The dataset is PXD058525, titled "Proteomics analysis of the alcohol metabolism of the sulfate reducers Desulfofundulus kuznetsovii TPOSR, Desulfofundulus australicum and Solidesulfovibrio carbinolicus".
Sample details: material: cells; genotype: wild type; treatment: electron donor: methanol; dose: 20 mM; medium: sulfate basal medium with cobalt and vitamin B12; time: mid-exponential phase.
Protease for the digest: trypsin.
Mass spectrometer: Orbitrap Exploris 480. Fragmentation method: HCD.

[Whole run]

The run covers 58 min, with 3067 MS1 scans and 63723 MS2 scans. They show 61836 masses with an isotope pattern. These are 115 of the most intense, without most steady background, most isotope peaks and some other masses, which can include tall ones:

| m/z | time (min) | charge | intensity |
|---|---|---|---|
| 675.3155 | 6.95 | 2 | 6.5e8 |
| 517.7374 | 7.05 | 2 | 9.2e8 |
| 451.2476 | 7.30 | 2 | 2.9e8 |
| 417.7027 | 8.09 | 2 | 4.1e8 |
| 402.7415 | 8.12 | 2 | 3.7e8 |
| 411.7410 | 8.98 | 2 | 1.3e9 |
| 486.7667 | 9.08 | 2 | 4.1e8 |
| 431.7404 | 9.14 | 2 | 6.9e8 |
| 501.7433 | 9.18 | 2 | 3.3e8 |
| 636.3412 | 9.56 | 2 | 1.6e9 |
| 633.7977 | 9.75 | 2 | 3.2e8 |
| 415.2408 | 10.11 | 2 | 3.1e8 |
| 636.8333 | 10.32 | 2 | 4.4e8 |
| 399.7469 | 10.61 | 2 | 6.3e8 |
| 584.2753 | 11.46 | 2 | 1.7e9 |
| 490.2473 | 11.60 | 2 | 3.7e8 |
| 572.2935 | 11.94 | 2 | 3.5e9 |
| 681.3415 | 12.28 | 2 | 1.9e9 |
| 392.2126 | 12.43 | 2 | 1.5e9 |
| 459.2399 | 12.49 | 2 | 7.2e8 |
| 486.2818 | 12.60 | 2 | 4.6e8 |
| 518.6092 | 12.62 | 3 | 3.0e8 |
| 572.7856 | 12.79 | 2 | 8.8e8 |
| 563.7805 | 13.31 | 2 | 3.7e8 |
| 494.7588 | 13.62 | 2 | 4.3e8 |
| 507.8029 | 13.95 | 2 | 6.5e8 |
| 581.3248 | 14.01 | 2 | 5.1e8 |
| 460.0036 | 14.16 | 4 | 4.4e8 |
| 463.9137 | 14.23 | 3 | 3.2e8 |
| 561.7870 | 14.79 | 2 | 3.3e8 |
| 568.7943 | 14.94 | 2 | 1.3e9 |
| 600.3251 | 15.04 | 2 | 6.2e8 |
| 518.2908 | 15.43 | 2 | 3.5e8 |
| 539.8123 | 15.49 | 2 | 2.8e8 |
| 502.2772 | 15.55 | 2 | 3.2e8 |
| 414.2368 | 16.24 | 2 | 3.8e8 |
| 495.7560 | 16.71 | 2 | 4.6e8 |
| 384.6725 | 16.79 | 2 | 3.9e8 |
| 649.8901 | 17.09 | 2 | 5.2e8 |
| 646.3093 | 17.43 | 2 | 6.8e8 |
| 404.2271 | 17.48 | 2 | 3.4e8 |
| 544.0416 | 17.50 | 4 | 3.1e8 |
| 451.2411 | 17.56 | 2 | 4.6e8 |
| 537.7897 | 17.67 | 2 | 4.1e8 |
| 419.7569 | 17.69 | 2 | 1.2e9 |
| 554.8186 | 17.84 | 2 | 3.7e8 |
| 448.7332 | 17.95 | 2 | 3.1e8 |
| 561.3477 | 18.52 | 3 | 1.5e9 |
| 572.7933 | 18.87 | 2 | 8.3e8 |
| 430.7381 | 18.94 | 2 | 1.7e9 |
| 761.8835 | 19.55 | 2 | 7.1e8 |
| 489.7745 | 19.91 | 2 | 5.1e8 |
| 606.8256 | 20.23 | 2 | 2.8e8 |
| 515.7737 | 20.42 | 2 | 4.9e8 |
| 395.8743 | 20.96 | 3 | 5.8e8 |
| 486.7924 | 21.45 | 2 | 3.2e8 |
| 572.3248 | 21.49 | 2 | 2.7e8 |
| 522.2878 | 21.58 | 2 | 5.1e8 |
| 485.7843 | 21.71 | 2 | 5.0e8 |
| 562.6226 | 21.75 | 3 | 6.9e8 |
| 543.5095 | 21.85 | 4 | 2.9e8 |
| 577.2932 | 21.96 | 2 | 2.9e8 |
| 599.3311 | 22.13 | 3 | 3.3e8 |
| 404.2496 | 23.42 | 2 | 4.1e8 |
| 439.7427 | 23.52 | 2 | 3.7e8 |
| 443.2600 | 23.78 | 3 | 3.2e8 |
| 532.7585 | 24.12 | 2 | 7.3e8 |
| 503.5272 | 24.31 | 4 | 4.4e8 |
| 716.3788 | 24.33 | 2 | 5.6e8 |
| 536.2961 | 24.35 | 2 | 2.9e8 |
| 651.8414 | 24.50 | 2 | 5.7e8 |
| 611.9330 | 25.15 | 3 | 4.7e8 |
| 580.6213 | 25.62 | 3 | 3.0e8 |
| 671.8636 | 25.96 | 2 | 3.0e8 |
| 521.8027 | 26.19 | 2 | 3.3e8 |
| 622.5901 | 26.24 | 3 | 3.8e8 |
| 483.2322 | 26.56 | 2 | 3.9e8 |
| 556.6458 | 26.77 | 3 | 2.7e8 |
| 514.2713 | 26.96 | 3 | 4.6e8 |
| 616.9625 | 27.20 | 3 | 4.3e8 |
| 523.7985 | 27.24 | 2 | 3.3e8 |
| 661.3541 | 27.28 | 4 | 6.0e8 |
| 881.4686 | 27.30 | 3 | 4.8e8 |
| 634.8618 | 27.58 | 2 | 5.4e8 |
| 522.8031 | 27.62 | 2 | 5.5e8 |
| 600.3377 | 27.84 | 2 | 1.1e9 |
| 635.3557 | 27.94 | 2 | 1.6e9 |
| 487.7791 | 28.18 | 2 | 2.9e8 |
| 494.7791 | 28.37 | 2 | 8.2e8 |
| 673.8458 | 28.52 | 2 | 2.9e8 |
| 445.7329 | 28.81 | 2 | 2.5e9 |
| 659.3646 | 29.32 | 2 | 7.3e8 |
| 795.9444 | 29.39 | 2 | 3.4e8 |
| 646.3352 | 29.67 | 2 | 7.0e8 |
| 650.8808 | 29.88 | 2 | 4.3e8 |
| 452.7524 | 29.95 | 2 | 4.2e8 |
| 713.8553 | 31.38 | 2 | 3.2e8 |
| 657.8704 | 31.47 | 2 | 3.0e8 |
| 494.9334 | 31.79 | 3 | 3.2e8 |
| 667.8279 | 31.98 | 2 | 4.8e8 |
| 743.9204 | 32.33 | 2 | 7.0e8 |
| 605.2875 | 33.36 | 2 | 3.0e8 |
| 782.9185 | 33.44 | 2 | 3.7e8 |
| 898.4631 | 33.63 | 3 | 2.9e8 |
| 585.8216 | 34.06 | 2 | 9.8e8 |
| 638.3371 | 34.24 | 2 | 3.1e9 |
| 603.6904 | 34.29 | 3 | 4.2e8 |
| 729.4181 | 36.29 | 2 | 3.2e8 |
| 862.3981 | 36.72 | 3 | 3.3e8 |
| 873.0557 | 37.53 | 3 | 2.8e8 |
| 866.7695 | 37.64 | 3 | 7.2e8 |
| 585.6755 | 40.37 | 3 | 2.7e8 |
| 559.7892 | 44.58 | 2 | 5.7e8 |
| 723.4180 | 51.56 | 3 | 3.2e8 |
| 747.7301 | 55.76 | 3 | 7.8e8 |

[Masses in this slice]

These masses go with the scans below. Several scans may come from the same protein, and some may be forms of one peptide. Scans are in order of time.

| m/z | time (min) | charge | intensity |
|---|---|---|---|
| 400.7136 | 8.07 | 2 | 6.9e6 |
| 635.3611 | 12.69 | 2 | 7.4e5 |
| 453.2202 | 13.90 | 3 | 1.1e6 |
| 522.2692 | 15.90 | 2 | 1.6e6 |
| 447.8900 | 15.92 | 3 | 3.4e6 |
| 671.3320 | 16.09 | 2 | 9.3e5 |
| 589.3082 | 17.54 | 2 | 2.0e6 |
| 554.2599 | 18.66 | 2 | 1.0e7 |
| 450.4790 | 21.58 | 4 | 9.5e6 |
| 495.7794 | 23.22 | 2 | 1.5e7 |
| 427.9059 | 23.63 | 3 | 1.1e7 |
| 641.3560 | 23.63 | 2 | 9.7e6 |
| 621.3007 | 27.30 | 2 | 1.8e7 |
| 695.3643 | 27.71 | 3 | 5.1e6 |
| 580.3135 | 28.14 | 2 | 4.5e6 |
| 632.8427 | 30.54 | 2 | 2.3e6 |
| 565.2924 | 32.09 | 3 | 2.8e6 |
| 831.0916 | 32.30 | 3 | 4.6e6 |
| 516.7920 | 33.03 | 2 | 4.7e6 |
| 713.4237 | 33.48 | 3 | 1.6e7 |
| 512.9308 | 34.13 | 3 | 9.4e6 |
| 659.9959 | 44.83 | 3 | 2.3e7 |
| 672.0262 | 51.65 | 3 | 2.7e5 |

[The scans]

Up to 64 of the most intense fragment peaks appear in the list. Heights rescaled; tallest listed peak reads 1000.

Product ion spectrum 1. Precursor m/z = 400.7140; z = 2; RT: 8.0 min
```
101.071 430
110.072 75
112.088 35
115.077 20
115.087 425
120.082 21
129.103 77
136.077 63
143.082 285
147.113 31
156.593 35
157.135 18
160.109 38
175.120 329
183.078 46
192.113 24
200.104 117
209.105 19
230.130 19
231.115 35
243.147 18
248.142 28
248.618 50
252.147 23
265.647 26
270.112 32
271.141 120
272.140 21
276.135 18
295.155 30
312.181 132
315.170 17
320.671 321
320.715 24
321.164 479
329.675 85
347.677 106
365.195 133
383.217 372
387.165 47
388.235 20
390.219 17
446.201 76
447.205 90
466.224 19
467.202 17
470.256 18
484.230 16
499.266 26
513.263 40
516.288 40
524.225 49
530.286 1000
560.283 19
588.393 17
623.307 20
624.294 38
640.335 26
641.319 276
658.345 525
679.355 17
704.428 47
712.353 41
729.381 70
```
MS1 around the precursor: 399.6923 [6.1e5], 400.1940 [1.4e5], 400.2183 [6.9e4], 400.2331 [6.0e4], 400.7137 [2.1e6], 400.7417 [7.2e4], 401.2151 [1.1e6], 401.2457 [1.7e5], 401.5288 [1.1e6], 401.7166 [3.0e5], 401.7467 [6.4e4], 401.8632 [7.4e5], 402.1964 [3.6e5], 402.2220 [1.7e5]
Fragment annotation: y_1 +R = 175.12, y_2 +H = 312.18, y_3 +A = 383.22, y_4 +F = 530.29, y_4^2 = 265.65, y_5 +Q = 658.35, y_5^2 = 329.68, y_6 +A = 729.38, y_6^2 = 365.20, b_2 +AA = 143.08, b_3 +Q = 271.14, y_2-17 = 295.16, y_4-17 = 513.26, y_5-17 = 641.32, y_5-17^2 = 321.16, y_6-17 = 712.35, a_2 = 115.09, a_3 = 243.15, internal AQ = 200.10, internal AH = 209.11, internal QF-28 = 248.14, internal QF = 276.14, internal QFAH = 484.23, Imm-Q = 101.07, Imm-H = 110.07, Imm-R-17 = 112.09, Imm-F = 120.08
Shortlist: {"AAQFAHR": "99%"}
Further peaks fit a co-eluting peptide: RDDHYQVNR/3 at m/z 401.53, with b_3 = 387.17, y_3 = 388.24, y_4 = 516.29, b_4 = 524.23, y_5 = 679.36

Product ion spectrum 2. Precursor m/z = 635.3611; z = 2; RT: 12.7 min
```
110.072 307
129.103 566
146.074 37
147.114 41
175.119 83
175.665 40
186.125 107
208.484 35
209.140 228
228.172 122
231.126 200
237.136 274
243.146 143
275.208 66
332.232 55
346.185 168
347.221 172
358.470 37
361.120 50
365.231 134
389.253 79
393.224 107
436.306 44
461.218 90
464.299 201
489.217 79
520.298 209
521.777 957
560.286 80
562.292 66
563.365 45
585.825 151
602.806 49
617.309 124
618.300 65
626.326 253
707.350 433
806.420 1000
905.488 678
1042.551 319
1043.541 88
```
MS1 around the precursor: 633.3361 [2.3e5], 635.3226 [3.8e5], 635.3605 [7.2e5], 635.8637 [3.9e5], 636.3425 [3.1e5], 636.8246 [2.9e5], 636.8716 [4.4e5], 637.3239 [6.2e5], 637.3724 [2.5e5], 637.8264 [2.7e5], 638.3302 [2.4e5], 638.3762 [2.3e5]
Fragment annotation: y_1 +R = 175.12, y_3 +NG = 346.19, y_4 +D = 461.22, y_5 +V = 560.29, y_6 +F = 707.35, y_7 +V = 806.42, y_8 +V = 905.49, y_9 +H = 1042.55, y_9^2 = 521.78, y_10^2 +K = 585.83, b_2 +VK = 228.17, b_3 +H = 365.23, b_4 +V = 464.30, b_5 +V = 563.37, b_3-18 = 347.22, a_4 = 436.31, internal HV-28 = 209.14, internal HV = 237.14, Imm-H = 110.07
Shortlist: {"VKHVVFVDNGR": "99%"}

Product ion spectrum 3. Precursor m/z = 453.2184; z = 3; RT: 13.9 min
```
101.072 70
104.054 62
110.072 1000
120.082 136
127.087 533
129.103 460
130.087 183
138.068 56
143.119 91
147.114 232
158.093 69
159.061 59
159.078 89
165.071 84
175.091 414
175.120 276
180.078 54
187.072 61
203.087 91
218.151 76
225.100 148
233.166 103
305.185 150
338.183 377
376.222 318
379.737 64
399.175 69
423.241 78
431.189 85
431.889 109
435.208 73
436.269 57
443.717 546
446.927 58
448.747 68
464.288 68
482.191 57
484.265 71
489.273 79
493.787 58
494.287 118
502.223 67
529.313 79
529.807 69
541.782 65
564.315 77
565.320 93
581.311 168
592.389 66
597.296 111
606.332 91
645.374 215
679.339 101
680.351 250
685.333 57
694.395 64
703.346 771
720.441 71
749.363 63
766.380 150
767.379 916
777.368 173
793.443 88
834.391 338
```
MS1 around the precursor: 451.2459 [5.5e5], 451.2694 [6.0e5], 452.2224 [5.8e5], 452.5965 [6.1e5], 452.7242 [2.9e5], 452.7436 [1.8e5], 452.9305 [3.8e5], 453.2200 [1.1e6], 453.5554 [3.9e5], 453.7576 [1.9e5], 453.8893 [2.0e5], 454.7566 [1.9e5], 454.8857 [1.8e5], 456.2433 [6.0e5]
Fragment annotation: y_1 +R = 175.12, y_2 +Y = 338.18, y_4 +KD = 581.31, y_5 +L = 694.40, y_7^2 +TT = 448.75, y_8^2 +A = 484.27, y_9^2 +D = 541.78, y_1-17 = 158.09, y_3-18 = 435.21, y_10-17^2 = 597.30, b_9-17^2 = 502.22, parent-64^3 = 431.89, Imm-Q = 101.07, Imm-M = 104.05
Shortlist: {"M(ox)QDATTLKDYR": "90%"}

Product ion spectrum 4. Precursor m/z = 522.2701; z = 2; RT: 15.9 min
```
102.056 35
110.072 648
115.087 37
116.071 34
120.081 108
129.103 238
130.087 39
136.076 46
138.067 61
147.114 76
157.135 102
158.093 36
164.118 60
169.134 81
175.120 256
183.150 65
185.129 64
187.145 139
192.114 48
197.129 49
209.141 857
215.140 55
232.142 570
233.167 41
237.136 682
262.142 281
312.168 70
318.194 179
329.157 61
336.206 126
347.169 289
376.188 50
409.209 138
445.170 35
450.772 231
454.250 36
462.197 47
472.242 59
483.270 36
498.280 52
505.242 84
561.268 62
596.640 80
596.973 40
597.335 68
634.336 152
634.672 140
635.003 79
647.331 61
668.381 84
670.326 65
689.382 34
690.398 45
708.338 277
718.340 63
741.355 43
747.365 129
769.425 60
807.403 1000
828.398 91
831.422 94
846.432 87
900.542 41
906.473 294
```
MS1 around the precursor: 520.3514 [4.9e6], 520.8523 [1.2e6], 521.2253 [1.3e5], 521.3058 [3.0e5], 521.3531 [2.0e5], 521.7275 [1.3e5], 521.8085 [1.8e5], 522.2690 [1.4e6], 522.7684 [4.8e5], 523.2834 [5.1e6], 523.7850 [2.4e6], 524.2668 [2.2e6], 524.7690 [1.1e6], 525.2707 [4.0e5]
Fragment annotation: y_1 +R = 175.12, y_2 +G = 232.14, y_3 +N(deam) = 347.17, y_4 +D = 462.20, y_5 +V = 561.27, y_6 +F = 708.34, y_7 +V = 807.40, y_8 +V = 906.47, b_2 +HV = 237.14, b_3 +V = 336.21, b_4 +F = 483.27, y_1-17 = 158.09, y_3-18 = 329.16, y_4-17 = 445.17, b_3-18 = 318.19, a_2 = 209.14, Imm-H = 110.07, Imm-F = 120.08
Shortlist: {"HVVFVDN(deam)GR": "99%"}

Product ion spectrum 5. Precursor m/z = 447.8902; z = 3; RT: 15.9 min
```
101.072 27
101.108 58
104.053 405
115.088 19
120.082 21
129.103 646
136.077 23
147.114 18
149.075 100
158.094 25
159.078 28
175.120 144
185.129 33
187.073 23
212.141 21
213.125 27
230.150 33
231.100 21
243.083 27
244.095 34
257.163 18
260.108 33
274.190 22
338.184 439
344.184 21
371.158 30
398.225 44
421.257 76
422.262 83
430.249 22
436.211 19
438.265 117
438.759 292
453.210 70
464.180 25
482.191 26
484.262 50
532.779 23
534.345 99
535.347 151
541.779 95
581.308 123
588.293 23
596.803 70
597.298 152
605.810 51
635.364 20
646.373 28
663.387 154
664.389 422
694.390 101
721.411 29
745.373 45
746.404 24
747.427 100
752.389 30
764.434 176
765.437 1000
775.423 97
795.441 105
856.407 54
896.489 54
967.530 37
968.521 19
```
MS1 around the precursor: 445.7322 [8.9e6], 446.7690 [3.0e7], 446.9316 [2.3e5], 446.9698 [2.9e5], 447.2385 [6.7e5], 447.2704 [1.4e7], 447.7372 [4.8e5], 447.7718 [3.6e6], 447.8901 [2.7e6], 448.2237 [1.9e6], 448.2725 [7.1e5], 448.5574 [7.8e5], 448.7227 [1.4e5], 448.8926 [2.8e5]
Against scan 3, this peptide measures about 15.98 Da lighter. Recurring here: scan 3's y_1, y_2, y_4, y_5, y_8^2 and y_9^2.
Fragment annotation: y_1 +R = 175.12, y_2 +Y = 338.18, y_3 +D = 453.21, y_4 +K = 581.31, y_5 +L = 694.39, y_6 +T = 795.44, y_6^2 = 398.23, y_7 +T = 896.49, y_8 +A = 967.53, y_8^2 = 484.26, y_9^2 +D = 541.78, y_10^2 +Q = 605.81, b_2 +MQ = 260.11, y_1-17 = 158.09, y_9-18^2 = 532.78, y_10-18^2 = 596.80, y_10-17^2 = 597.30, b_2-17 = 243.08, Imm-Q = 101.07, Imm-K = 101.11, Imm-M = 104.05, Imm-Y = 136.08
Shortlist: {"MQDATTLKDYR": "99%"}
Further peaks fit a co-eluting peptide: KTELFVR/2 at m/z 446.77, with b_2 = 230.15, y_2 = 274.19, y_3 = 421.26, y_4 = 534.35, y_5 = 663.39, y_6 = 764.43

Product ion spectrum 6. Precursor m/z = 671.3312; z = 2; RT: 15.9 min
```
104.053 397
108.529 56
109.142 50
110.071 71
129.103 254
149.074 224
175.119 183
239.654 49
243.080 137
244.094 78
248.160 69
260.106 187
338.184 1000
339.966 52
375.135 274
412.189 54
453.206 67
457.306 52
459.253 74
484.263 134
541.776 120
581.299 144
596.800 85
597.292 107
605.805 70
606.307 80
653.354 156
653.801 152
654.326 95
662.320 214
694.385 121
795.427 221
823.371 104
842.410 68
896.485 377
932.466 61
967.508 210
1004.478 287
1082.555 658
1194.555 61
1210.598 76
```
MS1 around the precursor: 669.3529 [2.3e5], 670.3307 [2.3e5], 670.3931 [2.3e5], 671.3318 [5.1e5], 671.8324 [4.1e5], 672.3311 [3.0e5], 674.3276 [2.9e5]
The same neutral mass as scan 5, in a different charge state and at about the same time. Shared peaks include scan 5's y_3, y_4, y_5, y_6, y_7, y_8^2, y_9^2 and y_10^2.
Fragment annotation: y_1 +R = 175.12, y_2 +Y = 338.18, y_3 +D = 453.21, y_4 +K = 581.30, y_5 +L = 694.39, y_6 +T = 795.43, y_7 +T = 896.49, y_8 +A = 967.51, y_8^2 = 484.26, y_9 +D = 1082.56, y_9^2 = 541.78, y_10 +Q = 1210.60, y_10^2 = 605.81, b_2 +MQ = 260.11, b_3 +D = 375.14, b_9 = 1004.48, y_10-18^2 = 596.80, y_10-17^2 = 597.29, b_2-17 = 243.08, parent-18^2 = 662.32, internal QD = 244.09, Imm-M = 104.05, y_10^2+i = 606.31
Shortlist: {"MQDATTLKDYR": "99%"}

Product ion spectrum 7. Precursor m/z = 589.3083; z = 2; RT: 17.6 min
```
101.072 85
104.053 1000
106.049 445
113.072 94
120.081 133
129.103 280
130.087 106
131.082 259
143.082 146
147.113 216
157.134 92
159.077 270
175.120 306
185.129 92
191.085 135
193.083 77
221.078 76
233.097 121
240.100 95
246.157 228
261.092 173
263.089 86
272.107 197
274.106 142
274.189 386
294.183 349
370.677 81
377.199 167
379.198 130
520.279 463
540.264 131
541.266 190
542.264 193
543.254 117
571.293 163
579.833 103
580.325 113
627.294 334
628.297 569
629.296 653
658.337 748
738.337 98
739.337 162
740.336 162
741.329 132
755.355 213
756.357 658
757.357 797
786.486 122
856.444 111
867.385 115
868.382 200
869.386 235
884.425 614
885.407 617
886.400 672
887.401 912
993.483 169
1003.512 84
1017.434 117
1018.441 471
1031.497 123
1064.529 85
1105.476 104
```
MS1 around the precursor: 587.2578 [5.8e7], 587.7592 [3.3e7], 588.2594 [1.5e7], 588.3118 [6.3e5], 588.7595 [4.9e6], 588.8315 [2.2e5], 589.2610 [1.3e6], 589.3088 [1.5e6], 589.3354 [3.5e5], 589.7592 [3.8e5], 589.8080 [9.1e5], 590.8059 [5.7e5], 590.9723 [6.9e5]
Fragment annotation: y_1 +K = 147.11, y_2 +F = 294.18, y_4 +PE = 520.28, y_8 = 993.48, y_9 +A = 1064.53, b_2 +LA = 185.13, b_6 = 658.34, b_8 +PE = 884.43, b_9 +F = 1031.50, y_1-18 = 129.10, y_1-17 = 130.09, a_2 = 157.13, a_8 = 856.44, a_9 = 1003.51, Imm-M = 104.05, Imm-F = 120.08
Shortlist: {"LAMARDPEFK": "98%"}

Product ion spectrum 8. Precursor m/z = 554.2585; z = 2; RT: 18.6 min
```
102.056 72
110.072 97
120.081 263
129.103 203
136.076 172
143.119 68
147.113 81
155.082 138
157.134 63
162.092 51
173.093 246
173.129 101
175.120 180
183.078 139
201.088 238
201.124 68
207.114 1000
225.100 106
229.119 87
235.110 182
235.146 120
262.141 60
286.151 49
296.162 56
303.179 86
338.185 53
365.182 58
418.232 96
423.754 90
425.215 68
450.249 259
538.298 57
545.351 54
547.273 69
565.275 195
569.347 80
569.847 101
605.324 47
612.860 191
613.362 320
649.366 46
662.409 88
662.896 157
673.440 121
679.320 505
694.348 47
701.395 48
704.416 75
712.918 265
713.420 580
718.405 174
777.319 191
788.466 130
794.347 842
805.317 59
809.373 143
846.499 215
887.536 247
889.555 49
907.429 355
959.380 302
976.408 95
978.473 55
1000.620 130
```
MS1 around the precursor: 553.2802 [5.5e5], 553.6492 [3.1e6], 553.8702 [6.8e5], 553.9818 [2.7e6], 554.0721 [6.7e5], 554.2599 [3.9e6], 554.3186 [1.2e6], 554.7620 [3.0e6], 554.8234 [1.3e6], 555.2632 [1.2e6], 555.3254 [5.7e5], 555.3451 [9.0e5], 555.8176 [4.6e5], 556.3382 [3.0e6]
Fragment annotation: y_1 +R = 175.12, y_2 +Q = 303.18, y_3 +F = 450.25, y_4 +D = 565.28, y_5 +N = 679.32, y_6 +D = 794.35, y_7 +L = 907.43, y_8 +A = 978.47, b_2 +EA = 201.09, y_2-17 = 286.15, y_6-17 = 777.32, b_2-18 = 183.08, b_3-18 = 296.16, a_1 = 102.06, a_2 = 173.09, Imm-F = 120.08
Shortlist: {"EALDNDFQR": "99%"}
Further peaks fit a co-eluting peptide: SFTVSHIVDKERIK/3 at m/z 553.65, with y_1 = 147.11, b_2 = 235.11, y_5 = 673.44, y_6 = 788.47, y_7 = 887.54, y_8 = 1000.62

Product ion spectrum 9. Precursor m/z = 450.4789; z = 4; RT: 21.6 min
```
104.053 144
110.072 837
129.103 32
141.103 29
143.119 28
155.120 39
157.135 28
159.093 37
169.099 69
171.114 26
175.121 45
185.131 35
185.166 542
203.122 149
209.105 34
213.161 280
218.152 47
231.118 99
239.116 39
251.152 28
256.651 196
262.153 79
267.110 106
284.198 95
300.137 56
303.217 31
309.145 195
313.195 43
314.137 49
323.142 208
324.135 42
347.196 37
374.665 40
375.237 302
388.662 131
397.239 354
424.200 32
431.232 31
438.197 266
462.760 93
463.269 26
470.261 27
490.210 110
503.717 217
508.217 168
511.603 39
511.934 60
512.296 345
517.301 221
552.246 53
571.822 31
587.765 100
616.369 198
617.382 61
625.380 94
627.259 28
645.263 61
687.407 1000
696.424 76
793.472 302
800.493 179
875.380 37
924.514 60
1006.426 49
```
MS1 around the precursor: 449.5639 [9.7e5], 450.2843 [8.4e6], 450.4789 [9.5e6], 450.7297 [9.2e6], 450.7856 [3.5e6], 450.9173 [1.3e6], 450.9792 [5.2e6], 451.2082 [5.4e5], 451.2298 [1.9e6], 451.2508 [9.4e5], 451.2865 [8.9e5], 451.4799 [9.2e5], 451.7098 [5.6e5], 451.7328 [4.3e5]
Fragment annotation: y_1 +R = 175.12, y_2 +S = 262.15, y_3 +L = 375.24, y_4 +H = 512.30, y_4^2 = 256.65, y_5 +I = 625.38, y_5^2 = 313.20, y_6 +A = 696.42, y_7 +P = 793.47, y_7^2 = 397.24, y_8 +M = 924.51, y_8^2 = 462.76, y_11^3 +HMV = 431.23, y_14^3 +GPS = 511.60, b_2 +HE = 267.11, b_3 +G = 324.14, b_5 +PS = 508.22, b_6^2 +H = 323.14, b_7^2 +M = 388.66, b_8 +V = 875.38, b_8^2 = 438.20, b_9 +M = 1006.43, b_9^2 = 503.72, b_10^2 +P = 552.25, b_11^2 +A = 587.77, b_5-18 = 490.21, b_6-18^2 = 314.14, a_2 = 239.12, internal PA-28 = 141.10, internal AI-28 = 157.14, internal PA = 169.10, internal AI = 185.13, internal MV-28 = 203.12, internal MV = 231.12, internal IH = 251.15, internal MPA = 300.14, Imm-M = 104.05, Imm-H = 110.07, y_14^3+i = 511.93
Shortlist: {"HEGPSHMVMPAIHLSR": "99%"}
Further peaks fit a co-eluting peptide: VLAVGLEAK/2 at m/z 450.28, with b_2 = 213.16, y_2 = 218.15, b_3 = 284.20, y_3 = 347.20, y_5 = 517.30, y_6 = 616.37, y_7 = 687.41, y_8 = 800.49

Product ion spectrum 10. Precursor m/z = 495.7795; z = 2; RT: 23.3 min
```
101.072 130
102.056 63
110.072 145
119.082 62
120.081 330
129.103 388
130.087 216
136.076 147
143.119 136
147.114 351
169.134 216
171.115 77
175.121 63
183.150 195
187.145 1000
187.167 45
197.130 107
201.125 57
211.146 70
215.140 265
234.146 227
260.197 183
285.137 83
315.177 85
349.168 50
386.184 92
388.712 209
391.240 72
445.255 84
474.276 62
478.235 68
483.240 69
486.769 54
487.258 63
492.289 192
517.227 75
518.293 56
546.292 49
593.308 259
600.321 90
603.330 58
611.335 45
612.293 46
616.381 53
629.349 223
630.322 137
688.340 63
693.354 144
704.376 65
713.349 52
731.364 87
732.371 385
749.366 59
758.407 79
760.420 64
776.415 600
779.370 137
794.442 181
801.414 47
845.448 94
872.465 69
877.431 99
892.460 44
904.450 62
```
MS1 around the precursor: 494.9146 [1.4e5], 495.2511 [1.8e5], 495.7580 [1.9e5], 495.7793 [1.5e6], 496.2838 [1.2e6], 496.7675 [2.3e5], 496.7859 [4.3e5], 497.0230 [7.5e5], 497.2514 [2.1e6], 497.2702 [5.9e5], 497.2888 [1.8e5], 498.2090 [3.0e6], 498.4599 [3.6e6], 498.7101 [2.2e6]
Fragment annotation: y_1 +K = 147.11, y_2 +L = 260.20, y_3 +M = 391.24, y_4 +T = 492.29, y_5 +H = 629.35, y_5^2 = 315.18, y_6 +F = 776.42, y_6^2 = 388.71, y_7^2 +L = 445.26, b_2 +TL = 215.14, b_5 +FHT = 600.32, b_6 +M = 731.36, y_1-18 = 129.10, y_1-17 = 130.09, y_4-18 = 474.28, y_5-18 = 611.34, y_6-18 = 758.41, b_2-18 = 197.13, b_6-18 = 713.35, a_2 = 187.15, parent-18^2 = 486.77, internal FH = 285.14, internal FHT = 386.18, internal HTML = 483.24, internal FHTM = 517.23, Imm-H = 110.07, Imm-F = 120.08
Shortlist: {"TLFHTMLK": "99%"}

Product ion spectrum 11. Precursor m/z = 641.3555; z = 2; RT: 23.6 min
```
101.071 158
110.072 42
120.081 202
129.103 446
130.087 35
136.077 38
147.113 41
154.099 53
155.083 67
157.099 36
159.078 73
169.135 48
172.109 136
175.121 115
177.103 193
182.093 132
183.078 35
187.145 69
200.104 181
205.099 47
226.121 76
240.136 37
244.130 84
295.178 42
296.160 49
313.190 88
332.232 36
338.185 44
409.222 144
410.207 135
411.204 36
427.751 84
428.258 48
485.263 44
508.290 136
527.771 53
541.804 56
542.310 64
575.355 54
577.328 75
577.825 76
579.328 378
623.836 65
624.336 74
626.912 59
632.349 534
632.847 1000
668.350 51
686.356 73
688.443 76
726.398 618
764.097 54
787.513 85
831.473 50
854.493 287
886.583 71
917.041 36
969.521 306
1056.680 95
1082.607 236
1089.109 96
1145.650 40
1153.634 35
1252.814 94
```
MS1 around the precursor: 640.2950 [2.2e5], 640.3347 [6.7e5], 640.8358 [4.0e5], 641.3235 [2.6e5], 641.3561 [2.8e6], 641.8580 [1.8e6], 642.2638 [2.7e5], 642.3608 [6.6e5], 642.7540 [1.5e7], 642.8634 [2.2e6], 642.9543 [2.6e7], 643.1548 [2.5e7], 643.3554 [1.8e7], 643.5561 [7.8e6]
Fragment annotation: y_1 +R = 175.12, y_2 +Y = 338.19, y_3 +A = 409.22, y_4 +V = 508.29, y_5 +A = 579.33, y_6 +F = 726.40, y_7 +K = 854.49, y_7^2 = 427.75, y_8 +D = 969.52, y_8^2 = 485.26, y_9 +L = 1082.61, y_9^2 = 541.80, y_10 +A = 1153.63, y_10^2 = 577.33, b_2 +QA = 200.10, b_3 +L = 313.19, b_2-18 = 182.09, b_2-17 = 183.08, b_3-18 = 295.18, b_3-17 = 296.16, b_4-18 = 410.21, b_6-17 = 686.36, a_1 = 101.07, a_2 = 172.11, parent-18^2 = 632.35, parent-17^2 = 632.85, internal DK = 244.13, Imm-F = 120.08, Imm-Y = 136.08, y_9^2+i = 542.31, y_10^2+i = 577.83
Shortlist: {"QALDKFAVAYR": "99%"}

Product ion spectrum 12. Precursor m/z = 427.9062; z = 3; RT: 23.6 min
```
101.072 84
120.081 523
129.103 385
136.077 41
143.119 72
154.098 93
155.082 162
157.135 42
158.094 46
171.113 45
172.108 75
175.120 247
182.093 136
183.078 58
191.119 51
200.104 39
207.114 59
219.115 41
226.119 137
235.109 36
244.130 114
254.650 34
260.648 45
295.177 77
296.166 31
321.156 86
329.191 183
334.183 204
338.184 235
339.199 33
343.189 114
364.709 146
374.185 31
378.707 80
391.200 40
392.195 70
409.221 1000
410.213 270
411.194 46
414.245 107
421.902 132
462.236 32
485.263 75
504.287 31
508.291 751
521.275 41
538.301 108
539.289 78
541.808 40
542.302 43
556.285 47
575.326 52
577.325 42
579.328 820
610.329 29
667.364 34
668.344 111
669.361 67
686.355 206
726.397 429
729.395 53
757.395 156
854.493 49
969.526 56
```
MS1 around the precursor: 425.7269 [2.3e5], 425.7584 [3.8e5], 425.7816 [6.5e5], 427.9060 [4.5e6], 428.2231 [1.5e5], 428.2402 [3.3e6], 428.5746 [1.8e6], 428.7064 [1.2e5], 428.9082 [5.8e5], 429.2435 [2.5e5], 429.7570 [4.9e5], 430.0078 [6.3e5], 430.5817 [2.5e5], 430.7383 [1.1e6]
Same neutral mass as scan 11, at another charge and at about the same time. Shared peaks include that scan's y_4, y_5, y_6, y_7, y_8, y_8^2, y_9^2 and y_10^2.
Fragment annotation: y_1 +R = 175.12, y_2 +Y = 338.18, y_3 +A = 409.22, y_4 +V = 508.29, y_4^2 = 254.65, y_5 +A = 579.33, y_6 +F = 726.40, y_7 +K = 854.49, y_8 +D = 969.53, y_8^2 = 485.26, y_9^2 +L = 541.81, y_10^2 +A = 577.33, b_2 +QA = 200.10, y_1-17 = 158.09, y_2-17 = 321.16, y_3-17 = 392.20, b_2-18 = 182.09, b_2-17 = 183.08, b_3-18 = 295.18, b_4-17 = 411.19, b_5-18 = 538.30, b_5-17 = 539.29, b_6-17 = 686.36, b_6-18^2 = 343.19, b_7-17 = 757.40, b_7-18^2 = 378.71, a_1 = 101.07, a_2 = 172.11, parent-18^3 = 421.90, internal AV-28 = 143.12, internal AV = 171.11, internal FA-28 = 191.12, internal AY-28 = 207.11, internal FA = 219.12, internal AY = 235.11, internal DK = 244.13, internal DKF = 391.20, internal DKFA = 462.24, internal LDKF = 504.29, Imm-F = 120.08, Imm-Y = 136.08
Shortlist: {"QALDKFAVAYR": "99%"}

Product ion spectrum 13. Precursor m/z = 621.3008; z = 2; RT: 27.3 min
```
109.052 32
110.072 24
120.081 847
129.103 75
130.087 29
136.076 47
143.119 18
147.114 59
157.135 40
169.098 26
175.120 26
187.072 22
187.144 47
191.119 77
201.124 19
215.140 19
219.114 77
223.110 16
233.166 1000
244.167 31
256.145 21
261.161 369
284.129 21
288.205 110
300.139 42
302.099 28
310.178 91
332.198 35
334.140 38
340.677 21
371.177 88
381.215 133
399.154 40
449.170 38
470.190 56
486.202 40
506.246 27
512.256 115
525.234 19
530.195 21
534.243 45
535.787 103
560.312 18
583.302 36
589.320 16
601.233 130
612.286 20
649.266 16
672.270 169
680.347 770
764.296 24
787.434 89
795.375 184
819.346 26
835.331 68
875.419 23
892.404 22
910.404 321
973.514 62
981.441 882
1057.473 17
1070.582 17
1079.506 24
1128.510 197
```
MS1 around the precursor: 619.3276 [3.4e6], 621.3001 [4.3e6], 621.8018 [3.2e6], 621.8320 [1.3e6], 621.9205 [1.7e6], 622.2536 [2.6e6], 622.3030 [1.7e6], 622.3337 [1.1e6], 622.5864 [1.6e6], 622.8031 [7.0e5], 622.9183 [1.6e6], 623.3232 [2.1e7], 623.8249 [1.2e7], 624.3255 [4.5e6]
Fragment annotation: y_1 +K = 147.11, y_2 +Y = 310.18, y_3 +A = 381.22, y_4 +M = 512.26, y_6 +PA = 680.35, y_6^2 = 340.68, y_7 +D = 795.38, y_8 +D = 910.40, y_9 +A = 981.44, y_10 +F = 1128.51, b_2 +LF = 261.16, b_3 +A = 332.20, y_1-18 = 129.10, y_1-17 = 130.09, a_2 = 233.17, internal PA = 169.10, internal AD = 187.07, internal FA-28 = 191.12, internal FA = 219.11, internal PAM = 300.14, internal ADD = 302.10, internal FAD = 334.14, internal PAMA = 371.18, internal ADDP = 399.15, internal FADD = 449.17, internal PAMAY = 534.24, Imm-F = 120.08, Imm-Y = 136.08
Shortlist: {"LFADDPAMAYK": "99%"}

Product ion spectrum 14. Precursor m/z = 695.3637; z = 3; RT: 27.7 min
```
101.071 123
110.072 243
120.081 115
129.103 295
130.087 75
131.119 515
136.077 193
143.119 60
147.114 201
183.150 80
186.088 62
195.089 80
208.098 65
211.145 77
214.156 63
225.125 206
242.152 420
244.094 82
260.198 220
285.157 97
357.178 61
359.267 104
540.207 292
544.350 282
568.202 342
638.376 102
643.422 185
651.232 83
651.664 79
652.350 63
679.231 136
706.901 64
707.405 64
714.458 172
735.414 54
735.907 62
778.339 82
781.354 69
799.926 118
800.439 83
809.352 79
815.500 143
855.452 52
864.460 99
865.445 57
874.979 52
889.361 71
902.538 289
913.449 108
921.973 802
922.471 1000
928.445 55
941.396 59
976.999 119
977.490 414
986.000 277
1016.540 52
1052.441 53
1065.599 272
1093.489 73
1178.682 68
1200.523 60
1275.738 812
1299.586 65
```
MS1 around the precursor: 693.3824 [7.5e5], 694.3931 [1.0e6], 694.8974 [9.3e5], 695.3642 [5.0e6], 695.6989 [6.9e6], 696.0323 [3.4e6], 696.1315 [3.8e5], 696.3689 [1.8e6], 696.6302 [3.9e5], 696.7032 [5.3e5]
Fragment annotation: y_1 +K = 147.11, y_2 +L = 260.20, y_3 +V = 359.27, y_5 +GQ = 544.35, y_6 +V = 643.42, y_7 +A = 714.46, y_8 +T = 815.50, y_9 +S = 902.54, y_10 +Y = 1065.60, y_11 +L = 1178.68, y_12 +P = 1275.74, y_12^2 = 638.38, y_13^2 +H = 706.90, y_14^2 +G = 735.41, y_15^2 +E = 799.93, y_16^2 +E = 864.46, y_17^2 +D = 921.97, y_18^2 +Q = 986.00, b_2 +IQ = 242.15, b_3 +D = 357.18, b_7 = 809.35, y_1-18 = 129.10, y_1-17 = 130.09, y_16-18^2 = 855.45, y_17-17^2 = 913.45, y_18-18^2 = 977.00, y_18-17^2 = 977.49, b_2-17 = 225.13, b_8-17 = 889.36, a_2 = 214.16, a_7 = 781.35, internal PL-28 = 183.15, internal GQ = 186.09, internal GH = 195.09, internal PL = 211.15, internal QD = 244.09, internal VGQ = 285.16, Imm-Q = 101.07, Imm-H = 110.07, Imm-Y = 136.08, y_13^2+i = 707.41, y_17^2+i = 922.47
Shortlist: {"IQDEEGHPLYSTAVGQVLK": "99%"}

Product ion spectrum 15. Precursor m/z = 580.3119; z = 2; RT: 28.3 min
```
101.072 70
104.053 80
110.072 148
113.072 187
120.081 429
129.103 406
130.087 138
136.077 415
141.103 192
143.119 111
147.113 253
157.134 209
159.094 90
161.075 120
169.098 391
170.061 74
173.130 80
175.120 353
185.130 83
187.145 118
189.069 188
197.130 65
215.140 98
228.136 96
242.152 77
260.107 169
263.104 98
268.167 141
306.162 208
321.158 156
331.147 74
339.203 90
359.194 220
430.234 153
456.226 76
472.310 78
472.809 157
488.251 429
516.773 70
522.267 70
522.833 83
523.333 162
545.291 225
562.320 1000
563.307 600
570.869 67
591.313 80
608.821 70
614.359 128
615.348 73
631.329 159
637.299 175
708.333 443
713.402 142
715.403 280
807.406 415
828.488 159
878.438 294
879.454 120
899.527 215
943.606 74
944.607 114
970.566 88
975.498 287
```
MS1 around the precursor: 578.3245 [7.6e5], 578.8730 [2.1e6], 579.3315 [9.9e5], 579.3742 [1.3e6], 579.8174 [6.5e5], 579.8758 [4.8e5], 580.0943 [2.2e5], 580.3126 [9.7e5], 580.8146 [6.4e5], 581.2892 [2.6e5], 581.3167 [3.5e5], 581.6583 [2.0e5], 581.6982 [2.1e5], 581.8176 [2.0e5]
Fragment annotation: y_1 +R = 175.12, y_4 +EAF = 522.27, y_5 +D = 637.30, y_6 +A = 708.33, y_7 +V = 807.41, y_8 +A = 878.44, y_9 +P = 975.50, y_9^2 = 488.25, b_2 +AL = 185.13, b_6 = 523.33, a_2 = 157.13, internal AVA = 242.15, internal PAV = 268.17, internal PAVA = 339.20, Imm-F = 120.08
Shortlist: {"ALPAVADEAFR": "99%"}

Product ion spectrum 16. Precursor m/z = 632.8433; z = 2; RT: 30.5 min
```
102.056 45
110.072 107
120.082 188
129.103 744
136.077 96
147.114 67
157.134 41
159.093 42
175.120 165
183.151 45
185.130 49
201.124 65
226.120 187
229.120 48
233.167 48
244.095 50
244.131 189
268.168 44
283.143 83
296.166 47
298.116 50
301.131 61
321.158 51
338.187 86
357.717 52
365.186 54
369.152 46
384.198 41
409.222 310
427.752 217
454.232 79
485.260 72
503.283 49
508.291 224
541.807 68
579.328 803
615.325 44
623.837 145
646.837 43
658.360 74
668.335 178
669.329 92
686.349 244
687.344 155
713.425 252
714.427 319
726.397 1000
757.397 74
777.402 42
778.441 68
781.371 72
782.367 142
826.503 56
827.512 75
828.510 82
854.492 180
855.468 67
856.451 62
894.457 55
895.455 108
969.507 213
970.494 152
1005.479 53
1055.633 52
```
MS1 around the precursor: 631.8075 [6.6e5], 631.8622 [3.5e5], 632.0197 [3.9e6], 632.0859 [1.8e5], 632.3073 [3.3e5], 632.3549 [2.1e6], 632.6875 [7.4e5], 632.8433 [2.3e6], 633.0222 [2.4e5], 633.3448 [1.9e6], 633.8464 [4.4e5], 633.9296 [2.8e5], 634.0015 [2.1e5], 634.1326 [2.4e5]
Against scan 11, this peptide measures about 17.02 Da lighter. Shared peaks include that scan's y_4, y_5, y_6, y_7, y_7^2, y_8, y_8^2 and y_9^2. Shifted by that mass: that scan's b_3 to 296.17.
Fragment annotation: y_1 +R = 175.12, y_2 +Y = 338.19, y_3 +A = 409.22, y_4 +V = 508.29, y_5 +A = 579.33, y_6 +F = 726.40, y_7 +K = 854.49, y_7^2 = 427.75, y_8 +D = 969.51, y_8^2 = 485.26, y_9^2 +L = 541.81, b_3 +(pyro)-QAL = 296.17, b_6 +DKF = 686.35, b_7 +A = 757.40, b_8 +V = 856.45, y_2-17 = 321.16, b_6-18 = 668.34, b_6-17 = 669.33, a_3 = 268.17, a_6 = 658.36, parent-18^2 = 623.84, internal AL-28 = 157.13, internal AL = 185.13, internal LD-28 = 201.12, internal LD = 229.12, internal DK = 244.13, Imm-F = 120.08, Imm-Y = 136.08
Shortlist: {"(pyro)-QALDKFAVAYR": "99%"}

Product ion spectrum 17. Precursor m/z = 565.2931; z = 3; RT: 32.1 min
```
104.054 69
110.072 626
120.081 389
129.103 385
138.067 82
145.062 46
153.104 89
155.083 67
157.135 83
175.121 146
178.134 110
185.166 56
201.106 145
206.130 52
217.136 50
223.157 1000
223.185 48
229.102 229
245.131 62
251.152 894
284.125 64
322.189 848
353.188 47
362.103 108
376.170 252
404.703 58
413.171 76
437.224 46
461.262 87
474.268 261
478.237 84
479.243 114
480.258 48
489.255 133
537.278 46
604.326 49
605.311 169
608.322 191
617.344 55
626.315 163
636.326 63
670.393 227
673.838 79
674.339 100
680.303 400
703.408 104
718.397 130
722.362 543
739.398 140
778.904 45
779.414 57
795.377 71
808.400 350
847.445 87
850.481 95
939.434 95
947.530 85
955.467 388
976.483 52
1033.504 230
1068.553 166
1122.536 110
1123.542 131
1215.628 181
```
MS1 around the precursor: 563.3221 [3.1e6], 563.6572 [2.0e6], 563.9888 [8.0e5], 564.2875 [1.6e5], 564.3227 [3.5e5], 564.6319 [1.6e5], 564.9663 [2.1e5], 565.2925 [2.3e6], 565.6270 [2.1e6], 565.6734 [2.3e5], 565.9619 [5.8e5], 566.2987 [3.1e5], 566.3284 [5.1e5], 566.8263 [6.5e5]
Fragment annotation: y_1 +R = 175.12, y_2 +F = 322.19, y_5 +DQD = 680.30, y_6 +K = 808.40, y_6^2 = 404.70, y_7 +F = 955.47, y_7^2 = 478.24, y_8 +L = 1068.55, y_9 +F = 1215.63, y_10^2 +M = 673.84, y_11^2 +P = 722.36, y_12^2 +L = 778.90, b_2 +HL = 251.15, b_4 +PM = 479.24, b_5 +F = 626.32, b_6 +L = 739.40, a_2 = 223.16, internal PM-28 = 201.11, internal PM = 229.10, internal PMF = 376.17, internal LPMF = 489.26, internal PMFLF = 636.33, Imm-M = 104.05, Imm-H = 110.07, Imm-F = 120.08, y_10^2+i = 674.34
Shortlist: {"HLPMFLFKDQDFR": "99%"}

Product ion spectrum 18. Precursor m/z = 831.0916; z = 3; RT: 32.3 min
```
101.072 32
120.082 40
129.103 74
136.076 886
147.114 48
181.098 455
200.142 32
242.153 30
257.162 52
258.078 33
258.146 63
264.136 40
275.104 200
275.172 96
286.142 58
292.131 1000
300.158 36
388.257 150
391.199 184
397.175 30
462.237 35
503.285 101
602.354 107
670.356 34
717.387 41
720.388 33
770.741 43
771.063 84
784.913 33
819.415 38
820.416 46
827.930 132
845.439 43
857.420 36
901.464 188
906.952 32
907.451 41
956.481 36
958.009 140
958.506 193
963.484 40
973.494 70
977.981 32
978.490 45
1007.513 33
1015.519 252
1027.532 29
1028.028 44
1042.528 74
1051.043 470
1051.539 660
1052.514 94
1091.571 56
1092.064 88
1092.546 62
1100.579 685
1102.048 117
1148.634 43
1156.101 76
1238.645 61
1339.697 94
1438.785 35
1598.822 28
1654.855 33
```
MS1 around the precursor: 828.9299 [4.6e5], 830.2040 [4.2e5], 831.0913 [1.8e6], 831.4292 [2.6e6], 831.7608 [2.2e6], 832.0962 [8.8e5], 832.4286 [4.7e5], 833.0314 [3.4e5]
Fragment annotation: y_1 +K = 147.11, y_2 +Q = 275.17, y_3 +I = 388.26, y_4 +D = 503.29, y_5 +V = 602.35, y_6 +D = 717.39, y_7 +Q = 845.44, y_8 +Q = 973.49, y_10 +HK = 1238.65, y_11 +T = 1339.70, y_11^2 = 670.36, y_12 +V = 1438.79, y_14 +SE = 1654.86, y_14^2 = 827.93, y_15^2 +F = 901.46, y_16^2 +L = 958.01, y_17^2 +D = 1015.52, y_18^2 +A = 1051.04, y_19^2 +V = 1100.58, b_2 +YQ = 292.13, b_3 +V = 391.20, b_4 +A = 462.24, b_18^2 = 1052.51, y_1-18 = 129.10, y_2-18 = 257.16, y_2-17 = 258.15, y_8-17 = 956.48, y_18-17^2 = 1042.53, y_19-18^2 = 1091.57, y_19-17^2 = 1092.06, y_20-17^2 = 1156.10, b_2-17 = 275.10, b_7-18 = 819.42, a_2 = 264.14, internal IQ = 242.15, internal VAD = 286.14, internal ADL = 300.16, Imm-Q = 101.07, Imm-F = 120.08, Imm-Y = 136.08, y_16^2+i = 958.51, y_18^2+i = 1051.54
Shortlist: {"YQVADLFSEVTHKQQDVDIQK": "99%"}

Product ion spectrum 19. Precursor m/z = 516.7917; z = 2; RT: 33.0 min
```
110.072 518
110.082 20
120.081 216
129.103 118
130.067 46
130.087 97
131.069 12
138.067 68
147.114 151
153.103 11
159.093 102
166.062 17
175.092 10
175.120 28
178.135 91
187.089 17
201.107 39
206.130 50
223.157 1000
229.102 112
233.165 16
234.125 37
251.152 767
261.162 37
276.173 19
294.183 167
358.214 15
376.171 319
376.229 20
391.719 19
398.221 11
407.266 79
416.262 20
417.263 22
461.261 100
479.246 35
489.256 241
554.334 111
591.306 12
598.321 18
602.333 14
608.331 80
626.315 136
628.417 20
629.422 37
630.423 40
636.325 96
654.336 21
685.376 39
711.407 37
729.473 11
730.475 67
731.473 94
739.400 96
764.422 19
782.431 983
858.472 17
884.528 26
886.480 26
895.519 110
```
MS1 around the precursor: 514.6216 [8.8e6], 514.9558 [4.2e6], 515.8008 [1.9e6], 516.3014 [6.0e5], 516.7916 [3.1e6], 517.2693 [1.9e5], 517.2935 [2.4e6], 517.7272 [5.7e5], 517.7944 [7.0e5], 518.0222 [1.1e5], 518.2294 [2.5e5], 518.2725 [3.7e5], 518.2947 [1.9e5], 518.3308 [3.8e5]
Relative to scan 17, the neutral mass is about 661.29 Da lighter. The peaks in common include scan 17's b_2, b_4, b_5 and b_6. Shifted by that mass, divided by the ion's charge: that scan's y_6 to 147.11 (y_1 here), y_7 to 294.18 (y_2 here), y_8 to 407.27 (y_3 here), y_9 to 554.33 (y_4 here), y_11^2 to 391.72 (y_6^2 here).
Fragment annotation: y_1 +K = 147.11, y_2 +F = 294.18, y_3 +L = 407.27, y_4 +F = 554.33, y_5 +M = 685.38, y_6 +P = 782.43, y_6^2 = 391.72, y_7 +L = 895.52, b_2 +HL = 251.15, b_4 +PM = 479.25, b_5 +F = 626.32, b_6 +L = 739.40, y_1-18 = 129.10, y_1-17 = 130.09, y_2-18 = 276.17, a_2 = 223.16, a_5 = 598.32, a_6 = 711.41, internal PM-28 = 201.11, internal PM = 229.10, internal FL-28 = 233.17, internal FL = 261.16, internal PMF = 376.17, internal LPMF = 489.26, internal PMFLF = 636.33, Imm-H = 110.07, Imm-F = 120.08
Shortlist: {"HLPMFLFK": "99%"}

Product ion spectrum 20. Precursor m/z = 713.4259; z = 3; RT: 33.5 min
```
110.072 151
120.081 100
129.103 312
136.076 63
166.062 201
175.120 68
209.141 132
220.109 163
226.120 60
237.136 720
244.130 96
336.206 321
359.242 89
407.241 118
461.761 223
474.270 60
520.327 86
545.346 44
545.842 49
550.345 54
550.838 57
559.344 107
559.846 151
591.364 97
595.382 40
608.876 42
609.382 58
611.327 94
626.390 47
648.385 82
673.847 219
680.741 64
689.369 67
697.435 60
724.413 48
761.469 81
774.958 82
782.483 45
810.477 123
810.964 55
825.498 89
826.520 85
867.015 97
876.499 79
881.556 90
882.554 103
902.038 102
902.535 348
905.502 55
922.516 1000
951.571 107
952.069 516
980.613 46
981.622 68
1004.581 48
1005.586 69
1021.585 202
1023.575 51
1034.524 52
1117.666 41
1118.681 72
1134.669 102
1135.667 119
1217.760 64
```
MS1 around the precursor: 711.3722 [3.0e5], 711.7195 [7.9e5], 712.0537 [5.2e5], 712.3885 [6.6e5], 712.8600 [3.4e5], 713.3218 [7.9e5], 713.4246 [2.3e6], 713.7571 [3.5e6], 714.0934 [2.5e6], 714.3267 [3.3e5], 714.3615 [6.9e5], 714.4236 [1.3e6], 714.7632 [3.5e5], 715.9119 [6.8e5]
Fragment annotation: y_1 +R = 175.12, y_3 +AL = 359.24, y_4 +D = 474.27, y_5 +H = 611.33, y_6 +L = 724.41, y_8 +PT = 922.52, y_8^2 = 461.76, y_9 +V = 1021.59, y_10 +L = 1134.67, y_17^2 = 902.04, y_18^2 +V = 951.57, b_2 +VH = 237.14, b_3 +V = 336.21, b_4 +A = 407.24, b_5 +L = 520.33, b_6 +A = 591.36, b_7 +G = 648.39, b_8 +I = 761.47, b_9 +D = 876.50, b_11^2 +KL = 559.34, b_12^2 +V = 608.88, a_2 = 209.14, internal DK = 244.13, Imm-H = 110.07, b_12^2+i = 609.38, y_10+i = 1135.67
Shortlist: {"VHVALAGIDKLVPTLHDALR": "99%"}

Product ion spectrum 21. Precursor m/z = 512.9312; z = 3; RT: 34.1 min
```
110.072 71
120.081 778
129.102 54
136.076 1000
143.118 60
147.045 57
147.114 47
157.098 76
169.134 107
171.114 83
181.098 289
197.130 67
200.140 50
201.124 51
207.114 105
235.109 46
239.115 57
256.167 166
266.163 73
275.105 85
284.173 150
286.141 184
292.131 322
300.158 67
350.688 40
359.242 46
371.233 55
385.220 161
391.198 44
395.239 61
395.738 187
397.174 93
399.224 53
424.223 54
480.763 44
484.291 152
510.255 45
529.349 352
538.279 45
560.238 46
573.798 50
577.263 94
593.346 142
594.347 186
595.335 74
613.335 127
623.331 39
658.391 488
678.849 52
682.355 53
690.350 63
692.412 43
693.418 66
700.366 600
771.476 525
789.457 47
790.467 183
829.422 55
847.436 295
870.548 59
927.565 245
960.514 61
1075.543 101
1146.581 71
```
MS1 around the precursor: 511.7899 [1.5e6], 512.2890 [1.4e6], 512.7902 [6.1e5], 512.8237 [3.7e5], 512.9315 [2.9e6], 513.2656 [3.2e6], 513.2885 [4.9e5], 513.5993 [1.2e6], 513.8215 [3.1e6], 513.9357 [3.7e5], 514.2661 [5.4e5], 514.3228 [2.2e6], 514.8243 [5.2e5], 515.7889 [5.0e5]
Against scan 18, this peptide measures about 954.48 Da lighter. Shared peaks include scan 18's b_2, b_3 and y_1. Shifted by that mass, divided by the ion's charge: scan 18's y_11 to 385.22 (y_3 here), y_14 to 700.37 (y_6 here), y_14^2 to 350.69 (y_6^2 here), y_15^2 to 424.22 (y_7^2 here), y_16^2 to 480.76 (y_8^2 here).
Fragment annotation: y_1 +K = 147.11, y_2 +H = 284.17, y_3 +T = 385.22, y_4 +V = 484.29, y_5 +E = 613.34, y_6 +S = 700.37, y_6^2 = 350.69, y_7 +F = 847.44, y_7^2 = 424.22, y_8 +L = 960.51, y_8^2 = 480.76, y_9 +D = 1075.54, y_9^2 = 538.28, y_10 +A = 1146.58, y_10^2 = 573.80, y_11^2 +V = 623.33, b_2 +YQ = 292.13, b_3 +V = 391.20, b_5 +AD = 577.26, b_6 +L = 690.35, y_1-18 = 129.10, y_2-18 = 266.16, y_6-18 = 682.36, y_7-18 = 829.42, y_12-17^2 = 678.85, b_2-17 = 275.11, b_5-17 = 560.24, internal VA-28 = 143.12, internal VA = 171.11, internal VT = 201.12, internal FS-28 = 207.11, internal FS = 235.11, internal TH = 239.12, internal VAD = 286.14, internal ADL = 300.16, internal VADL = 399.22, Imm-H = 110.07, Imm-F = 120.08, Imm-Y = 136.08
Shortlist: {"YQVADLFSEVTHK": "99%"}
Further peaks fit a co-eluting peptide: VGVLEGILAR/2 at m/z 513.82, with b_2 = 157.10, b_3 = 256.17, y_3 = 359.24, y_5 = 529.35, y_6 = 658.39, y_7 = 771.48, y_8 = 870.55, y_9 = 927.57

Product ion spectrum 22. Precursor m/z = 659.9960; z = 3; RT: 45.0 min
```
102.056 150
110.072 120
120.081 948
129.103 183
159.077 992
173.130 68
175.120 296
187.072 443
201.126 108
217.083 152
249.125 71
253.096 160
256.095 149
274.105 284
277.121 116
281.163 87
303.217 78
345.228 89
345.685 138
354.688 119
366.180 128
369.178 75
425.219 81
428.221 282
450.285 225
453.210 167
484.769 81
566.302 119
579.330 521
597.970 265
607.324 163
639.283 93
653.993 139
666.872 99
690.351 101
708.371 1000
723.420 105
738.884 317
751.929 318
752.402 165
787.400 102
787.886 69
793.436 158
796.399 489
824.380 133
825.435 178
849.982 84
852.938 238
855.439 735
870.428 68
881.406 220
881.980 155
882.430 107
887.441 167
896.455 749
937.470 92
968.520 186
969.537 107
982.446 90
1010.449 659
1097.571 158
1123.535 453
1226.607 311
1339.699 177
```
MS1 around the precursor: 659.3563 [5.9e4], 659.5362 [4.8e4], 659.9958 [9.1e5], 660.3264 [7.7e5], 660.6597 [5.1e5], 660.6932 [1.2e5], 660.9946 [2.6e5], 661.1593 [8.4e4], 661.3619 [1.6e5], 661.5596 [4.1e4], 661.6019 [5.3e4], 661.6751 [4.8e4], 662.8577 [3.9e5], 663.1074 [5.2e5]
Fragment annotation: y_1 +R = 175.12, y_2 +K = 303.22, y_3 +F = 450.29, y_4 +E = 579.33, y_5 +E = 708.37, y_5^2 = 354.69, y_6 +F = 855.44, y_6^2 = 428.22, y_7 +L = 968.52, y_7^2 = 484.77, y_8 +E = 1097.57, y_9 +E = 1226.61, y_10 +L = 1339.70, y_11^2 +H = 738.88, y_12^2 +D = 796.40, y_13^2 +I = 852.94, y_14^2 +S = 896.46, y_14^3 = 597.97, b_2 +DA = 187.07, b_3 +S = 274.11, b_6 +IDH = 639.28, b_8 +LE = 881.41, b_9 +E = 1010.45, b_10 +L = 1123.54, y_4-18^2 = 281.16, y_5-18^2 = 345.69, y_12-18^2 = 787.40, y_12-17^2 = 787.89, y_14-18^2 = 887.44, b_3-18 = 256.10, b_4-18 = 369.18, a_2 = 159.08, parent-18^3 = 653.99, internal SI-28 = 173.13, internal SI = 201.13, internal FE-28 = 249.13, internal DH = 253.10, internal FE = 277.12, internal IDH = 366.18, internal SIDH = 453.21, Imm-E = 102.06, Imm-H = 110.07, Imm-F = 120.08
Shortlist: {"DASIDHLEELFEEFKR": "99%"}

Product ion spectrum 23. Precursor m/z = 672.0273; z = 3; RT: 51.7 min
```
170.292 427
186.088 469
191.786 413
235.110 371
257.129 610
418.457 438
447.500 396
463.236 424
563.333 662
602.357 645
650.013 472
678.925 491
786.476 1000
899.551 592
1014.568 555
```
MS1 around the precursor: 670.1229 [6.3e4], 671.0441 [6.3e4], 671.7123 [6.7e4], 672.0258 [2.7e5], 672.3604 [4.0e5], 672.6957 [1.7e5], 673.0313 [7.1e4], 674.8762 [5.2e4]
Fragment annotation: y_6 = 602.36, y_8 +IA = 786.48, y_9 +L = 899.55, y_11^2 +PE = 563.33, b_2 +AN = 186.09, b_3 +A = 257.13
Shortlist: {"ANAFADIDAPELIAEIAAAK": "90%"}

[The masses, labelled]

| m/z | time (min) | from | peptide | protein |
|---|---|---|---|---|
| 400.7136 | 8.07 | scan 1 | AAQFAHR | (Fe-S)-binding protein (A0A4P6HN49) |
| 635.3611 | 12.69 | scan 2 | VKHVVFVDNGR | (Fe-S)-binding protein (A0A4P6HN49) |
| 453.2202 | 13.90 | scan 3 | M(ox)QDATTLKDYR | (Fe-S)-binding protein (A0A4P6HN49) |
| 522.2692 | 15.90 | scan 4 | HVVFVDN(deam)GR | (Fe-S)-binding protein (A0A4P6HN49) |
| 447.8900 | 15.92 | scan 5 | MQDATTLKDYR | (Fe-S)-binding protein (A0A4P6HN49) |
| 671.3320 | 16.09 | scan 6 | MQDATTLKDYR | (Fe-S)-binding protein (A0A4P6HN49) |
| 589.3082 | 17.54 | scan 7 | LAMARDPEFK | (Fe-S)-binding protein (A0A4P6HN49) |
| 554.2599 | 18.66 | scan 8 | EALDNDFQR | (Fe-S)-binding protein (A0A4P6HN49) |
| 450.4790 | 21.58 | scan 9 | HEGPSHMVMPAIHLSR | (Fe-S)-binding protein (A0A4P6HN49) |
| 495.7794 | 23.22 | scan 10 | TLFHTMLK | (Fe-S)-binding protein (A0A4P6HN49) |
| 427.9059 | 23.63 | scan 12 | QALDKFAVAYR | (Fe-S)-binding protein (A0A4P6HN49) |
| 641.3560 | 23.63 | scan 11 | QALDKFAVAYR | (Fe-S)-binding protein (A0A4P6HN49) |
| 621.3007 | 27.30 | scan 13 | LFADDPAMAYK | (Fe-S)-binding protein (A0A4P6HN49) |
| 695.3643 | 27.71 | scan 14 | IQDEEGHPLYSTAVGQVLK | (Fe-S)-binding protein (A0A4P6HN49) |
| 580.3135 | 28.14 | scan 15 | ALPAVADEAFR | (Fe-S)-binding protein (A0A4P6HN49) |
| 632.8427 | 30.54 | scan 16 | (pyro)-QALDKFAVAYR | (Fe-S)-binding protein (A0A4P6HN49) |
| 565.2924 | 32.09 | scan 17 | HLPMFLFKDQDFR | (Fe-S)-binding protein (A0A4P6HN49) |
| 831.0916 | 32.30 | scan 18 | YQVADLFSEVTHKQQDVDIQK | (Fe-S)-binding protein (A0A4P6HN49) |
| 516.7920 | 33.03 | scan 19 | HLPMFLFK | (Fe-S)-binding protein (A0A4P6HN49) |
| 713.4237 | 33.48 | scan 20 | VHVALAGIDKLVPTLHDALR | (Fe-S)-binding protein (A0A4P6HN49) |
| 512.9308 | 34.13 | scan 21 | YQVADLFSEVTHK | (Fe-S)-binding protein (A0A4P6HN49) |
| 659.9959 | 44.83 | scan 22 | DASIDHLEELFEEFKR | (Fe-S)-binding protein (A0A4P6HN49) |
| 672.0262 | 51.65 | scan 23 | ANAFADIDAPELIAEIAAAK | (Fe-S)-binding protein (A0A4P6HN49) |

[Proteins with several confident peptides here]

- Scans 1, 2, 3, 4, 5, 6, 7, 8, 9, 10, 11, 12, 13, 14, 15, 16, 17, 18, 19, 20, 21, 22 and 23: 19 peptides of (Fe-S)-binding protein (C3Y92_09480, A0A4P6HN49, Solidesulfovibrio carbinolicus). These scans cover residues 1-11, 16-35, 39-74, 146-182, 233-252, 288-308, 390-408, 411-418, 436-459 and 566-583 of its 719 residues.